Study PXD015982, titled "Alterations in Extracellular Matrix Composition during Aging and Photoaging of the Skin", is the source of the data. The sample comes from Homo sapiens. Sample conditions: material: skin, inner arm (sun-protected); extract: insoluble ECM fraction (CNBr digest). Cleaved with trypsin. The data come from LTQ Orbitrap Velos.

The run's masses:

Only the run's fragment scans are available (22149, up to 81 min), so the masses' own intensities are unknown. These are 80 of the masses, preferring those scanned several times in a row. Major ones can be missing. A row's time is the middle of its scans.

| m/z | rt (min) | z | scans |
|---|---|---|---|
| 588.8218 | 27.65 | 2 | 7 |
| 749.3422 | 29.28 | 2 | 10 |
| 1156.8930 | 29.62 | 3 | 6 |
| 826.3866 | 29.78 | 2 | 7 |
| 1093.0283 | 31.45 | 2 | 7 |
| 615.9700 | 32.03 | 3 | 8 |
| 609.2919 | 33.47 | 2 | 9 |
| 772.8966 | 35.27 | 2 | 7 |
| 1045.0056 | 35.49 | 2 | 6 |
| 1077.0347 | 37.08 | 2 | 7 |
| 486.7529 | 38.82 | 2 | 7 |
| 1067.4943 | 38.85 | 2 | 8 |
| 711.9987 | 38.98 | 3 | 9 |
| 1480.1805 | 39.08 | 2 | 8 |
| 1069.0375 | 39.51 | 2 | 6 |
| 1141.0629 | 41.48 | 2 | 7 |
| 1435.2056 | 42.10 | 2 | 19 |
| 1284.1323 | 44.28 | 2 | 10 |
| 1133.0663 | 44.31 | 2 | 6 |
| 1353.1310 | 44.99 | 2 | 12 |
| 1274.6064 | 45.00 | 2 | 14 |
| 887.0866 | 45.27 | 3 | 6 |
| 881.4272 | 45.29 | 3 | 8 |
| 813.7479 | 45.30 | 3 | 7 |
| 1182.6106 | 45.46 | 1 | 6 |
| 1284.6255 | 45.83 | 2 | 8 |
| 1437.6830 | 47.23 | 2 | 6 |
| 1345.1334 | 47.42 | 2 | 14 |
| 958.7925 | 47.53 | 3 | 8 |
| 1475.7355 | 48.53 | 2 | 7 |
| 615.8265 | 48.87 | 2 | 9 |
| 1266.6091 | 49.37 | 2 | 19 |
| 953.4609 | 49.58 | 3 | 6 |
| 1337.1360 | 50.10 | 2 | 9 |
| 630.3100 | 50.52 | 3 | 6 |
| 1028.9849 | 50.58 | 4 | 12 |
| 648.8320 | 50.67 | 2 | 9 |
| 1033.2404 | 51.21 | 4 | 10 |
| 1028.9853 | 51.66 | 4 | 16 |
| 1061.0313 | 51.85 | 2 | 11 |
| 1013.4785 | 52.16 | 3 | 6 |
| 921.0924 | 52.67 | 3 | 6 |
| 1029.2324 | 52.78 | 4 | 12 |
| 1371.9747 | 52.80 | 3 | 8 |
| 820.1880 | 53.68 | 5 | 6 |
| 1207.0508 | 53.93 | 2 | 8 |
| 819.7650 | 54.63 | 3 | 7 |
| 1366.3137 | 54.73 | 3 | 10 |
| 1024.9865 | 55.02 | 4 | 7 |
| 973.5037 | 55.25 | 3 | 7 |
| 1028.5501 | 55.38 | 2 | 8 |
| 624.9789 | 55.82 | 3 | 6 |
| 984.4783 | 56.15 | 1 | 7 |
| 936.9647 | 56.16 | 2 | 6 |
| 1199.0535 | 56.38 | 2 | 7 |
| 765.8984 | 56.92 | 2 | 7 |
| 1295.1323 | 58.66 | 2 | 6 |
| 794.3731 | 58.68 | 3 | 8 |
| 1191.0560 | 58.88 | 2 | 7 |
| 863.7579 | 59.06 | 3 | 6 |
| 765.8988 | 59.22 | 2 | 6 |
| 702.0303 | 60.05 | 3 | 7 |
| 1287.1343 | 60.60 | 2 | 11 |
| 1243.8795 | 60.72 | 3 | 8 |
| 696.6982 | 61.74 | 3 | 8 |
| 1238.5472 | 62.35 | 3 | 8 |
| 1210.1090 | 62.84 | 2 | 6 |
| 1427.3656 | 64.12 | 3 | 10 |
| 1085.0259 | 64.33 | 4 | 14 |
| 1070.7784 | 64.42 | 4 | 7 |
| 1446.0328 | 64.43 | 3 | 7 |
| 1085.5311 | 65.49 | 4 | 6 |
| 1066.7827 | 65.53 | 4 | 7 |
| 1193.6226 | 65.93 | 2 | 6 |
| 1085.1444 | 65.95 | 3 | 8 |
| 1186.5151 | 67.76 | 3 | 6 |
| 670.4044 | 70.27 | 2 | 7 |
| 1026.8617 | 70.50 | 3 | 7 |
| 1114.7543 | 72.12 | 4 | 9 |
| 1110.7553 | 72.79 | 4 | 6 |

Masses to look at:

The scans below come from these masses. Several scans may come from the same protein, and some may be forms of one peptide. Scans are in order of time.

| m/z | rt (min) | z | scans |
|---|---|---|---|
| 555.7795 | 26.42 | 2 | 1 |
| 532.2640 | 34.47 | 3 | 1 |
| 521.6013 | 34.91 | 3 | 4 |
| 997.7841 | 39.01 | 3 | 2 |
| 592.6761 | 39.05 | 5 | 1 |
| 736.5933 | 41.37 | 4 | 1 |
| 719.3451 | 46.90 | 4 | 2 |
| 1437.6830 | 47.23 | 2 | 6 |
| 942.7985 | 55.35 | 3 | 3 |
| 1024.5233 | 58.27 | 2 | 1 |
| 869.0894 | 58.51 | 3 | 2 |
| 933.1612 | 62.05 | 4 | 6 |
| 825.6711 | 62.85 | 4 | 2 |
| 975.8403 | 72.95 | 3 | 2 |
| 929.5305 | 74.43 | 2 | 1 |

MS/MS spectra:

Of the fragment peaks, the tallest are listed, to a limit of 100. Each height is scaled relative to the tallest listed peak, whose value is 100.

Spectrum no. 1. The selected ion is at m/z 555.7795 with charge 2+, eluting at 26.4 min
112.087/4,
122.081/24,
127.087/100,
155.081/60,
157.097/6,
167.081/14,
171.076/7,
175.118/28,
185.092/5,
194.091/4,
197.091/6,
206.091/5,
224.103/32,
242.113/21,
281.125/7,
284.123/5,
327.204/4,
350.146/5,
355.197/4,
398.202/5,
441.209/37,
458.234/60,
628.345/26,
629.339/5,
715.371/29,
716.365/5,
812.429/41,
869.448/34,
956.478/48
Peptide call: GPSGPSGLPGER (secure)
Marked peaks:
mz,ion
175.118,y1
458.234,y4
628.345,y6
715.371,y7
812.429,y8
869.448,y9
956.478,y10
155.081,b2
242.113,b3
441.209,y4-NH3
398.202,y8-NH3²⁺
224.103,b3-H2O
281.125,b4-H2O
127.087,a2
157.097,internal-PS-CO
167.081,internal-PS-H2O
185.092,internal-PS
284.123,internal-PGE
355.197,internal-PSGL
112.087,imm(R-NH3)

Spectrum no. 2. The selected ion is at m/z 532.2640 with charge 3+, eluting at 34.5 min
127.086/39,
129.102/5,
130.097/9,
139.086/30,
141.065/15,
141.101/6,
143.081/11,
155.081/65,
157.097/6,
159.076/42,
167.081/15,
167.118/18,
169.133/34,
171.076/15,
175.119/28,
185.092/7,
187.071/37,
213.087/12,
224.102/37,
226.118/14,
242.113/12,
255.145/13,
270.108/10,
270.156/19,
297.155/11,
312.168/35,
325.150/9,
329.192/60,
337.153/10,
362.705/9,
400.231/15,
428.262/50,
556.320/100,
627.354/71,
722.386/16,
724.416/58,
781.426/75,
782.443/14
Peptide call: GETGP[Oxidation]SGP[Oxidation]VGPAGAVGPR (outside chance)
Marked peaks:
mz,ion
175.119,y1
329.192,y3
428.262,y4
556.320,y6
627.354,y7
724.416,y8
362.705,y8²⁺
781.426,y9
187.071,b2
255.145,y2-NH3
312.168,y3-NH3
270.108,b3-H2O
159.076,a2
127.086,internal-GP-CO
129.102,internal-VG-CO
143.081,internal-GP[Oxidation]-CO
155.081,internal-GP
157.097,internal-VG
171.076,internal-GP[Oxidation]
226.118,internal-GPA
297.155,internal-PAGA

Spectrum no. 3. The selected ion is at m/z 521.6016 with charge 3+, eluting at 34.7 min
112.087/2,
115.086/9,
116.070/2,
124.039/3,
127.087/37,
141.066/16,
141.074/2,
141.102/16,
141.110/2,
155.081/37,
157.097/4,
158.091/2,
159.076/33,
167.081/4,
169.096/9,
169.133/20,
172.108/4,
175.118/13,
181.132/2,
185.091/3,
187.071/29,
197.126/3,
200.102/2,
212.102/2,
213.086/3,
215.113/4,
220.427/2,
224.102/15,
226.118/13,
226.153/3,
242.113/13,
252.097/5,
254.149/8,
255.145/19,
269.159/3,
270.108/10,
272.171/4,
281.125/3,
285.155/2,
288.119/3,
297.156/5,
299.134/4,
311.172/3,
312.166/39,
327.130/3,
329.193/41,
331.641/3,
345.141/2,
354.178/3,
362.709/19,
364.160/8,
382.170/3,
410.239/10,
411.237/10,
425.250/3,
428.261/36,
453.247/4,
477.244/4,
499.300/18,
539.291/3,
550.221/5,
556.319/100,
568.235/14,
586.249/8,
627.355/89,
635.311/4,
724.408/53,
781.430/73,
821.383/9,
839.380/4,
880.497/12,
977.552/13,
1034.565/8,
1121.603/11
Peptide call: GETGPSGPVGPAGAVGPR (secure)
Marked peaks:
mz,ion
175.118,y1
272.171,y2
329.193,y3
428.261,y4
499.300,y5
556.319,y6
627.355,y7
724.408,y8
362.709,y8²⁺
781.430,y9
880.497,y10
977.552,y11
1034.565,y12
1121.603,y13
187.071,b2
288.119,b3
345.141,b4
586.249,b7
839.380,b10
158.091,y1-NH3
255.145,y2-NH3
312.166,y3-NH3
411.237,y4-NH3
539.291,y6-NH3
270.108,b3-H2O
327.130,b4-H2O
568.235,b7-H2O
821.383,b10-H2O
159.076,a2
127.087,internal-GP-CO
141.102,internal-PA-CO
155.081,internal-GP
157.097,internal-VG
167.081,internal-PS-H2O
169.096,internal-PA
169.133,internal-PV-CO
185.091,internal-PS
197.126,internal-PV
200.102,internal-AGA
224.102,internal-GPS-H2O
226.118,internal-GPA
242.113,internal-GPS
254.149,internal-GPV
285.155,internal-GAVG
297.156,internal-PAGA
299.134,internal-GPSG
311.172,internal-GPVG
453.247,internal-PAGAVG
112.087,imm(R-NH3)

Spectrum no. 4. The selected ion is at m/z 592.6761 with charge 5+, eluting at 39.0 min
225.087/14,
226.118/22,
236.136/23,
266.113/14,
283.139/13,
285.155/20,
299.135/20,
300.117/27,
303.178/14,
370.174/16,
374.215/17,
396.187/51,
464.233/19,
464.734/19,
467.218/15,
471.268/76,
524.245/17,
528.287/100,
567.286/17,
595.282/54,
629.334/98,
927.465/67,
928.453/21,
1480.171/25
Peptide call: GPP[Oxidation]GAAGAP[Oxidation]GPQGFQGPAGEP[Oxidation]GEP[Oxidation]GQTGPAGAR (outside chance)
Marked peaks:
mz,ion
303.178,y3
374.215,y4
471.268,y5
236.136,y5²⁺
528.287,y6
629.334,y7
927.465,y10
464.233,y10²⁺
396.187,b5
467.218,b6
524.245,b7
595.282,b8
567.286,a8
1480.171,parent²⁺
226.118,internal-PQ
283.139,internal-GPQ
299.135,internal-P[Oxidation]GQ
300.117,internal-GEP[Oxidation]
370.174,internal-P[Oxidation]GAAG
464.734,y10²⁺ iso1

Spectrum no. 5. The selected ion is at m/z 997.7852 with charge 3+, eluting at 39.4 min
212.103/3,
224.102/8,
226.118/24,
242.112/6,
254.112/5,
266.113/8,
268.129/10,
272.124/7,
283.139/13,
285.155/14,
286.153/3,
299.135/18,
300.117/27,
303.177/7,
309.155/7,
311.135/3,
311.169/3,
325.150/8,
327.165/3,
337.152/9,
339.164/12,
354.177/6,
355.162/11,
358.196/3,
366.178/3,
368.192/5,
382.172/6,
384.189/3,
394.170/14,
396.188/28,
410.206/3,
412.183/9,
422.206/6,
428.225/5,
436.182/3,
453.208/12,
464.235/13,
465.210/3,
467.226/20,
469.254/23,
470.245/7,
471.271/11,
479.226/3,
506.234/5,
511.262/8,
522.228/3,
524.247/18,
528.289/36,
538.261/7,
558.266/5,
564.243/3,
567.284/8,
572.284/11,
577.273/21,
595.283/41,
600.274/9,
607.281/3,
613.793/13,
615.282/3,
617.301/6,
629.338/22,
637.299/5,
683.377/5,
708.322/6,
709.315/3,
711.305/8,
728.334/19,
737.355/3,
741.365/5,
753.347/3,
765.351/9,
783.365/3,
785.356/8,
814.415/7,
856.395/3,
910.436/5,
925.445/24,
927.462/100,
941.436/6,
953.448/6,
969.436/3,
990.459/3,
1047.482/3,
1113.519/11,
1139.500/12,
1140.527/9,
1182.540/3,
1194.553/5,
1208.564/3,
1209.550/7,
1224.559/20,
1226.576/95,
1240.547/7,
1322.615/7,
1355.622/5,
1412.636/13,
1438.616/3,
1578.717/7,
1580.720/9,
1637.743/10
Peptide call: GPP[Oxidation]GAAGAP[Oxidation]GP[Oxidation]QGFQGP[Oxidation]AGEP[Oxidation]GEP[Oxidation]GQTGPAGAR (favoured)
Marked peaks:
mz,ion
303.177,y3
471.271,y5
528.289,y6
629.338,y7
814.415,y9
927.462,y10
464.235,y10²⁺
1113.519,y12
1226.576,y13
613.793,y13²⁺
1355.622,y14
1412.636,y15
268.129,b3
325.150,b4
396.188,b5
467.226,b6
524.247,b7
595.283,b8
765.351,b10
286.153,y3-NH3
511.262,y6-NH3
910.436,y10-NH3
1208.564,y13-H2O
1209.550,y13-NH3
1578.717,y17-H2O
506.234,b7-H2O
577.273,b8-H2O
368.192,a5
567.284,a8
737.355,a10
226.118,internal-GPA
242.112,internal-P[Oxidation]Q
283.139,internal-GPAG
299.135,internal-GP[Oxidation]Q
300.117,internal-GEP[Oxidation]
327.165,internal-TGPA
339.164,internal-PP[Oxidation]GA
355.162,internal-AP[Oxidation]GP[Oxidation]
384.189,internal-QTGP
410.206,internal-PP[Oxidation]GAA
412.183,internal-P[Oxidation]GP[Oxidation]Q

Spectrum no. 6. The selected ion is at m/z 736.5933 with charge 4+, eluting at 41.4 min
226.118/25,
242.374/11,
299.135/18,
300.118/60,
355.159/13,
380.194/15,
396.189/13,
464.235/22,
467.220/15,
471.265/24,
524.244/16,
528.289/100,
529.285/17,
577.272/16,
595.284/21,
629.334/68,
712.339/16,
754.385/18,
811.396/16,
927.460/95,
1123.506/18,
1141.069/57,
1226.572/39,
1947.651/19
Peptide call: GPP[Oxidation]GAAGAPGPQGFQGPAGEP[Oxidation]GEP[Oxidation]GQTGPAGAR (outside chance)
Marked peaks:
mz,ion
471.265,y5
528.289,y6
629.334,y7
927.460,y10
464.235,y10²⁺
1226.572,y13
396.189,b5
467.220,b6
524.244,b7
595.284,b8
577.272,b8-H2O
226.118,internal-PQ
299.135,internal-P[Oxidation]GQ
300.118,internal-GEP[Oxidation]
355.159,internal-PAGE
380.194,internal-PGPQ

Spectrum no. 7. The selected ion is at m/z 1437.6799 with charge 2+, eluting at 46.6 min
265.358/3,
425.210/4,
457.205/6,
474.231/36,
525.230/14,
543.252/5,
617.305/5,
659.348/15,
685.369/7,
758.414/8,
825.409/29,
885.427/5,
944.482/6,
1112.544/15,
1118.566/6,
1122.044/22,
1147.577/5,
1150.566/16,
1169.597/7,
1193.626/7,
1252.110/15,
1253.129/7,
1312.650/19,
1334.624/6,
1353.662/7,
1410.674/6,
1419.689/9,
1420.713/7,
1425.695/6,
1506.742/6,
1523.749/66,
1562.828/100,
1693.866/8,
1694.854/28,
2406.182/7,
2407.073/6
Peptide call: GEQGPP[Oxidation]GPP[Oxidation]GFQGLP[Oxidation]GPSGPAGEVGKP[Oxidation]GER (outside chance)
Marked peaks:
mz,ion
474.231,y4
659.348,y6
758.414,y7
944.482,y9
1169.597,y12
1353.662,y14
1410.674,y15
1523.749,y16
1693.866,y18
1118.566,y23²⁺
2406.182,y25
1252.110,y26²⁺
457.205,y4-NH3
1506.742,y16-NH3
1334.624,b14-NH3

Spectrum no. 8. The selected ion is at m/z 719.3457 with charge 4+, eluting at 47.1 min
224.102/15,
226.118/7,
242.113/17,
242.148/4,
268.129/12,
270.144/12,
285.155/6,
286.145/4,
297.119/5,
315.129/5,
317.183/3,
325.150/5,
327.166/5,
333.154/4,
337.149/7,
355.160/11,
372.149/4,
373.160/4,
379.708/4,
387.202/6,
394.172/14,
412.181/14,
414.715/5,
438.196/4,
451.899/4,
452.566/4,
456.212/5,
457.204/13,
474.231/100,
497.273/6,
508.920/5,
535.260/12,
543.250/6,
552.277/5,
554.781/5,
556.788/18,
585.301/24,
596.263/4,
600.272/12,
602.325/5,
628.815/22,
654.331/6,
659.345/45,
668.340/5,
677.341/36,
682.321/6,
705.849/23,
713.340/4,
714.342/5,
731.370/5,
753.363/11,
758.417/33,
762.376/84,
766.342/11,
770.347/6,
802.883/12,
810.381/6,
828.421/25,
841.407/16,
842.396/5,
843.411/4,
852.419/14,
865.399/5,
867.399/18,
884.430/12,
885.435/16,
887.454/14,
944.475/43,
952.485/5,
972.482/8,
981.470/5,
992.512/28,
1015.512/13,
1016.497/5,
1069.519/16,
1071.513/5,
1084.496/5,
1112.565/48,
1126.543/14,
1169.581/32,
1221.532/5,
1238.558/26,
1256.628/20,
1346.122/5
Peptide call: GEQGPP[Oxidation]GPP[Oxidation]GFQGLP[Oxidation]GPSGPAGEVGKP[Oxidation]GER (uncertain); else GEQGPPGP[Oxidation]P[Oxidation]GFQGLP[Oxidation]GPSGPAGEVGKP[Oxidation]GER (outside chance)
These differ only in where the modification sits.
Marked peaks for the leading candidate:
mz,ion
474.231,y4
602.325,y5
659.345,y6
758.417,y7
379.708,y7²⁺
887.454,y8
944.475,y9
1015.512,y10
1112.565,y11
556.788,y11²⁺
1169.581,y12
585.301,y12²⁺
1256.628,y13
628.815,y13²⁺
677.341,y14²⁺
451.899,y14³⁺
705.849,y15²⁺
762.376,y16²⁺
315.129,b3
372.149,b4
1238.558,b13
456.212,y4-H2O
457.204,y4-NH3
668.340,y14-H2O²⁺
753.363,y16-H2O²⁺
297.119,b3-H2O
1221.532,b13-NH3
224.102,internal-GPS-H2O
226.118,internal-GPA
242.113,internal-GPS
242.148,internal-KP[Oxidation]
268.129,internal-GPP[Oxidation]
325.150,internal-GPP[Oxidation]G
333.154,internal-GFQ
355.160,internal-P[Oxidation]GPS
412.181,internal-EQGP
438.196,internal-P[Oxidation]GPP[Oxidation]G

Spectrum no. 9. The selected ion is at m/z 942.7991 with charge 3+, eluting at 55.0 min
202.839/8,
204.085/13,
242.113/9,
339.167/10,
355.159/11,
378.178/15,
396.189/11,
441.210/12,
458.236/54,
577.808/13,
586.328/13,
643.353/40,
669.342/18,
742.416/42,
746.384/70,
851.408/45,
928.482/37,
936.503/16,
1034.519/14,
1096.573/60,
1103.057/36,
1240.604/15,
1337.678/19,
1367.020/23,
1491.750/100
Peptide call: GEQGPP[Oxidation]GPPGFQGLPGPSGPAGEVGKPGER (outside chance); else GEQGPPGPP[Oxidation]GFQGLPGPSGPAGEVGKPGER (outside chance)
These differ only in where the modification sits.
Marked peaks for the leading candidate:
mz,ion
458.236,y4
586.328,y5
643.353,y6
742.416,y7
928.482,y9
1096.573,y11
1337.678,y14
669.342,y14²⁺
1491.750,y16
746.384,y16²⁺
441.210,y4-NH3
242.113,internal-GPS
339.167,internal-PGPS
355.159,internal-PAGE
396.189,internal-QGPP[Oxidation]

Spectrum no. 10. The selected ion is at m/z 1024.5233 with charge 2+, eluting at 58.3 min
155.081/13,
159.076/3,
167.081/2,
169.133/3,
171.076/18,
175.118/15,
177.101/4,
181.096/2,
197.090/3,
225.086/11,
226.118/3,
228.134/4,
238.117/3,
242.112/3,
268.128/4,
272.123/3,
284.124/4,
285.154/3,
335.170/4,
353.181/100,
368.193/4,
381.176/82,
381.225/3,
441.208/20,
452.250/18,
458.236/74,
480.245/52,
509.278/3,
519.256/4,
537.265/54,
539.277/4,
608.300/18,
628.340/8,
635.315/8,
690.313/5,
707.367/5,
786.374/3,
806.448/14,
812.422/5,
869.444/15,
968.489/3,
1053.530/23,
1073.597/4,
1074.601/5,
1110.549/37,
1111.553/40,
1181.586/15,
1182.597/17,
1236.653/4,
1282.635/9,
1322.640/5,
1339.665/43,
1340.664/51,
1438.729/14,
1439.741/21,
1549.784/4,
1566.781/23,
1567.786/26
Relative to scan 1, the neutral mass is about 937.49 Da heavier. Recurring here: scan 1's y1, y4, y6, y8 and y9.
Peptide call: EPGVVGAVGTAGPSGPSGLPGER (secure)
Marked peaks:
mz,ion
175.118,y1
458.236,y4
628.340,y6
812.422,y8
869.444,y9
1053.530,y11
1110.549,y12
1181.586,y13
1282.635,y14
1339.665,y15
1438.729,y16
1566.781,y18
284.124,b3
539.277,b6
441.208,y4-NH3
1322.640,y15-NH3
226.118,internal-AGP
228.134,internal-VGA
242.112,internal-GPS
285.154,internal-GAVG
452.250,internal-PSGLP
1111.553,y12 iso1
1182.597,y13 iso1
1340.664,y15 iso1
1439.741,y16 iso1
1567.786,y18 iso1

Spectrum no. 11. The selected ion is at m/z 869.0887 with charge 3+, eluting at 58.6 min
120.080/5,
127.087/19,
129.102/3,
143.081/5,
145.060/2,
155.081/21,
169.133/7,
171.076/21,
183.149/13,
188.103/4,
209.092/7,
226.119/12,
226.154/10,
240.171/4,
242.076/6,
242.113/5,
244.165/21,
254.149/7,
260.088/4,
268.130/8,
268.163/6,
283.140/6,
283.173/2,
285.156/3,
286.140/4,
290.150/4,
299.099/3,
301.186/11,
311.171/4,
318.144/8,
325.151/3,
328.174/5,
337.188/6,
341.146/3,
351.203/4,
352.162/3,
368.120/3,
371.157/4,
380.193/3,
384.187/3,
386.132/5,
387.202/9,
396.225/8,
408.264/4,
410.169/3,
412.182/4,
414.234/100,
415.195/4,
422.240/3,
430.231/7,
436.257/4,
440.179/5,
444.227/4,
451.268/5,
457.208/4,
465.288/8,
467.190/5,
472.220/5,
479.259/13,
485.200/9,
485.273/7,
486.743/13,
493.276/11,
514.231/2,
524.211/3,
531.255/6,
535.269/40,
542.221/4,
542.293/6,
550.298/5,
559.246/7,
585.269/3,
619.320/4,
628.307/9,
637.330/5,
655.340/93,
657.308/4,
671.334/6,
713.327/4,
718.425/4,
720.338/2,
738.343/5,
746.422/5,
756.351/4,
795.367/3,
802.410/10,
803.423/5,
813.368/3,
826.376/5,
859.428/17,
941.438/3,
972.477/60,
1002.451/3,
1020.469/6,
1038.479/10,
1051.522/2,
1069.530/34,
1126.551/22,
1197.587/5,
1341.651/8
Peptide call: GSDGSVGPVGPAGP[Oxidation]IGSAGPP[Oxidation]GFP[Oxidation]GAP[Oxidation]GPK (favoured)
Marked peaks:
mz,ion
244.165,y2
301.186,y3
414.234,y4
485.273,y5
542.293,y6
655.340,y7
328.174,y7²⁺
802.410,y8
859.428,y9
972.477,y10
486.743,y10²⁺
1069.530,y11
535.269,y11²⁺
1126.551,y12
1197.587,y13
1341.651,y15
145.060,b2
260.088,b3
756.351,b9
813.368,b10
1038.479,b13
129.102,y1-H2O
226.154,y2-H2O
396.225,y4-H2O
242.076,b3-H2O
299.099,b4-H2O
386.132,b5-H2O
485.200,b6-H2O
542.221,b7-H2O
738.343,b9-H2O
795.367,b10-H2O
1020.469,b13-H2O
127.087,internal-GP-CO
143.081,internal-GP[Oxidation]-CO
155.081,internal-GP
171.076,internal-GP[Oxidation]
226.119,internal-GPA
242.113,internal-AGP[Oxidation]
254.149,internal-VGP
268.130,internal-GPP[Oxidation]
283.140,internal-GPAG
311.171,internal-GPVG
318.144,internal-P[Oxidation]GF
325.151,internal-GPP[Oxidation]G
351.203,internal-PVGP
412.182,internal-P[Oxidation]GAP[Oxidation]G
415.195,internal-PP[Oxidation]GF
422.240,internal-PVGPA
479.259,internal-PVGPAG
585.269,internal-PP[Oxidation]GFP[Oxidation]G
120.080,imm(F)

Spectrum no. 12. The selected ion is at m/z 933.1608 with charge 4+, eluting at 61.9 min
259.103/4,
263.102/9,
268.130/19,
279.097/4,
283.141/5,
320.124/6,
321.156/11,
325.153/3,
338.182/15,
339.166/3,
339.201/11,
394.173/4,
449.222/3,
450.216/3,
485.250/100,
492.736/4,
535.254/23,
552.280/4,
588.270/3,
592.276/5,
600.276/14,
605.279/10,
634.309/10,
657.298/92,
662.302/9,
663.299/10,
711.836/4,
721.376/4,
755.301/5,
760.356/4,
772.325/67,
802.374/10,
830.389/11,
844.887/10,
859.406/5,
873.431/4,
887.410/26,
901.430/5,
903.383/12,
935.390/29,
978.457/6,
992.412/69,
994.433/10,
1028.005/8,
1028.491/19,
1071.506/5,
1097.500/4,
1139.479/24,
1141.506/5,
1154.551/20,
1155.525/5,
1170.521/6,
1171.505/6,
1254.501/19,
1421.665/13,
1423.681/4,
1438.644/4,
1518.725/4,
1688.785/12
Peptide call: GPQGHQGPAGPP[Oxidation]GPP[Oxidation]GPP[Oxidation]GP[Oxidation]PGVSGGGYDFGYDGDFYR (uncertain); else GPQGHQGPAGPP[Oxidation]GP[Oxidation]PGPP[Oxidation]GPP[Oxidation]GVSGGGYDFGYDGDFYR (outside chance)
These differ only in where the modification sits.
Marked peaks for the leading candidate:
mz,ion
338.182,y2
485.250,y3
600.276,y4
657.298,y5
772.325,y6
935.390,y7
992.412,y8
1139.479,y9
1254.501,y10
283.141,b3
605.279,b6
662.302,b7
830.389,b9
887.410,b10
492.736,b11²⁺
1097.500,b12
1154.551,b13
1421.665,b16
1518.725,b17
1688.785,b19
844.887,b19²⁺
901.430,b20²⁺
978.457,b22²⁺
1071.506,b24²⁺
321.156,y2-NH3
755.301,y6-NH3
634.309,a7
259.103,internal-SGGG
263.102,internal-DF
268.130,internal-GPP[Oxidation]
279.097,internal-YD
320.124,internal-DFG
325.153,internal-GPP[Oxidation]G
339.166,internal-AGPP[Oxidation]
535.254,internal-PP[Oxidation]GPP[Oxidation]G

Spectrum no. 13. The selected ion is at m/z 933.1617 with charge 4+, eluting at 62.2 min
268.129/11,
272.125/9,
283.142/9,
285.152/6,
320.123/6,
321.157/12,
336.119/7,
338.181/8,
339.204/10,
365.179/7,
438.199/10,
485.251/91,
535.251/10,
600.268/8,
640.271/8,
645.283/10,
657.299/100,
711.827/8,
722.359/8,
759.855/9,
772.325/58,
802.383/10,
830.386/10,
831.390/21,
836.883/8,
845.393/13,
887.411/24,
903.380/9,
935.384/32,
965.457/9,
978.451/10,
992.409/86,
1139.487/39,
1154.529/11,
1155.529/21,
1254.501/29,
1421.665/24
Peptide call: GPQGHQGPAGPP[Oxidation]GP[Oxidation]PGPPGP[Oxidation]P[Oxidation]GVSGGGYDFGYDGDFYR (outside chance); else GPQGHQGPAGP[Oxidation]PGPP[Oxidation]GPPGP[Oxidation]P[Oxidation]GVSGGGYDFGYDGDFYR (outside chance); else GPQGHQGPAGP[Oxidation]PGP[Oxidation]PGPP[Oxidation]GPP[Oxidation]GVSGGGYDFGYDGDFYR (outside chance)
These differ only in where the modification sits.
Marked peaks for the leading candidate:
mz,ion
338.181,y2
485.251,y3
600.268,y4
657.299,y5
772.325,y6
935.384,y7
992.409,y8
1139.487,y9
1254.501,y10
283.142,b3
830.386,b9
887.411,b10
1154.529,b13
1421.665,b16
759.855,b17²⁺
836.883,b19²⁺
978.451,b22²⁺
321.157,y2-NH3
640.271,y5-NH3
645.283,b7-NH3
268.129,internal-GPP[Oxidation]
320.123,internal-DFG
336.119,internal-GYD
365.179,internal-P[Oxidation]PGP
438.199,internal-P[Oxidation]GP[Oxidation]PG
535.251,internal-PP[Oxidation]GP[Oxidation]PG

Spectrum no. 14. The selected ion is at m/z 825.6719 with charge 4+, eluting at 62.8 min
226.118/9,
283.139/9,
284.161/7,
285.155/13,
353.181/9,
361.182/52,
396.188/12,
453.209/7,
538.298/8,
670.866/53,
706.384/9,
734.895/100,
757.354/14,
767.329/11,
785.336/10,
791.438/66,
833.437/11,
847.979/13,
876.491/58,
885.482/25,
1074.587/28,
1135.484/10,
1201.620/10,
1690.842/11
Peptide call: GPSGEAGTAGPP[Oxidation]GTP[Oxidation]GPQGLLGAP[Oxidation]GILGLP[Oxidation]GSRGER (outside chance)
Marked peaks:
mz,ion
361.182,y3
670.866,y13²⁺
706.384,y14²⁺
734.895,y15²⁺
791.438,y16²⁺
847.979,y17²⁺
876.491,y18²⁺
785.336,b10
757.354,y7-NH3
767.329,b10-H2O
226.118,internal-PQ
283.139,internal-GPQ
284.161,internal-P[Oxidation]GI
396.188,internal-P[Oxidation]GPQ
453.209,internal-P[Oxidation]GPQG

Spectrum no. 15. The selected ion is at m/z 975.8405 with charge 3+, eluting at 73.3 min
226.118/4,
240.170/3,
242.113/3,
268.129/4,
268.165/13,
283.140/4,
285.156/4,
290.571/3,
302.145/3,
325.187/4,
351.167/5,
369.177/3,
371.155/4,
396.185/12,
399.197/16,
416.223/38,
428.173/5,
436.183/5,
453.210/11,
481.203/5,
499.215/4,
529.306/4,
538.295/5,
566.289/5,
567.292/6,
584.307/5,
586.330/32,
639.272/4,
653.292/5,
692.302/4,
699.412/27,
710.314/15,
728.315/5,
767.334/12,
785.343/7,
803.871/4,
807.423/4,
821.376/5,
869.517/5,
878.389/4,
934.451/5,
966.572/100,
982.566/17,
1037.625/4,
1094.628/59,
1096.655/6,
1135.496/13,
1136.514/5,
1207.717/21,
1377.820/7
Peptide call: GPSGEAGTAGPP[Oxidation]GTP[Oxidation]GPQGLLGAPGILGLPGSR (outside chance)
Marked peaks:
mz,ion
416.223,y4
529.306,y5
586.330,y6
699.412,y7
869.517,y9
966.572,y10
1094.628,y12
1207.717,y13
1377.820,y15
242.113,b3
428.173,b5
499.215,b6
728.315,b9
785.343,b10
302.145,y3-NH3
399.197,y4-NH3
285.156,y6-NH3²⁺
481.203,b6-H2O
639.272,b8-H2O
710.314,b9-H2O
767.334,b10-H2O
1135.496,b14-H2O
226.118,internal-PQ
268.129,internal-GPP[Oxidation]
268.165,internal-PGI
283.140,internal-GPQ
325.187,internal-GLPG
369.177,internal-PP[Oxidation]GT
371.155,internal-PSGE
396.185,internal-P[Oxidation]GPQ
453.210,internal-P[Oxidation]GPQG
566.289,internal-P[Oxidation]GPQGL

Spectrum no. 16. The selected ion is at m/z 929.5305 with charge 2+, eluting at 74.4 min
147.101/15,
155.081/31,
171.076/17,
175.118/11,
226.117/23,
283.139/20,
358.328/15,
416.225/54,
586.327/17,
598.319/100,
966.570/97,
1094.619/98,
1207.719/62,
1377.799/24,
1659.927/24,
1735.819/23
Peptide call: TPGPQGLLGAPGILGLPGSR (probable)
Marked peaks:
mz,ion
175.118,y1
416.225,y4
586.327,y6
966.570,y10
1094.619,y12
1207.719,y13
1377.799,y15
1659.927,y18
155.081,internal-PG
226.117,internal-PQ
283.139,internal-GPQ

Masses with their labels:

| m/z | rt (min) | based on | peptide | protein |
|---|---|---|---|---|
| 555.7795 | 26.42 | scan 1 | GPSGPSGLPGER | COL1A2 |
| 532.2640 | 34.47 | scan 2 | GETGP[Oxidation]SGP[Oxidation]VGPAGAVGPR (only a guess) | COL1A2, if the peptide is right |
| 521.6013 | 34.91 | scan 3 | GETGPSGPVGPAGAVGPR | COL1A2 |
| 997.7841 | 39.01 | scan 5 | GPP[Oxidation]GAAGAP[Oxidation]GP[Oxidation]QGFQGP[Oxidation]AGEP[Oxidation]GEP[Oxidation]GQTGPAGAR (uncertain) | COL1A2, if the peptide is right |
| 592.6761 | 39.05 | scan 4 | GPP[Oxidation]GAAGAP[Oxidation]GPQGFQGPAGEP[Oxidation]GEP[Oxidation]GQTGPAGAR (only a guess) | COL1A2, if the peptide is right |
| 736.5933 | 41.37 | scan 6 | GPP[Oxidation]GAAGAPGPQGFQGPAGEP[Oxidation]GEP[Oxidation]GQTGPAGAR (only a guess) | COL1A2, if the peptide is right |
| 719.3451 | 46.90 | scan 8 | GEQGPP[Oxidation]GPP[Oxidation]GFQGLP[Oxidation]GPSGPAGEVGKP[Oxidation]GER (uncertain) | COL1A2, if the peptide is right |
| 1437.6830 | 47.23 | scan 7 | GEQGPP[Oxidation]GPP[Oxidation]GFQGLP[Oxidation]GPSGPAGEVGKP[Oxidation]GER (only a guess) | COL1A2, if the peptide is right |
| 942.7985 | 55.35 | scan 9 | GEQGPP[Oxidation]GPPGFQGLPGPSGPAGEVGKPGER (only a guess) | COL1A2, if the peptide is right |
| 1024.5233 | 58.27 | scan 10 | EPGVVGAVGTAGPSGPSGLPGER | COL1A2 |
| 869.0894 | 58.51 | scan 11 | GSDGSVGPVGPAGP[Oxidation]IGSAGPP[Oxidation]GFP[Oxidation]GAP[Oxidation]GPK (uncertain) | COL1A2, if the peptide is right |
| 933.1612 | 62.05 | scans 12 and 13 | GPQGHQGPAGPP[Oxidation]GPP[Oxidation]GPP[Oxidation]GP[Oxidation]PGVSGGGYDFGYDGDFYR (only a guess) | COL1A2, if the peptide is right |
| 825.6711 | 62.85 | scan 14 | GPSGEAGTAGPP[Oxidation]GTP[Oxidation]GPQGLLGAP[Oxidation]GILGLP[Oxidation]GSRGER (only a guess) | COL1A2, if the peptide is right |
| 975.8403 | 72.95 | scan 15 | GPSGEAGTAGPP[Oxidation]GTP[Oxidation]GPQGLLGAPGILGLPGSR (only a guess) | COL1A2, if the peptide is right |
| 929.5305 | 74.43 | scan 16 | TPGPQGLLGAPGILGLPGSR | COL1A2 |

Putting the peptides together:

- Scans 1, 3, 10 and 16: 4 peptides of Collagen alpha-2(I) chain (COL1A2, P08123). These scans cover residues 623-645, 860-879 and 979-996 of its 1366 residues. Scans 2, 4, 5, 6, 7, 8, 9, 11, 12, 13, 14 and 15 may belong here too.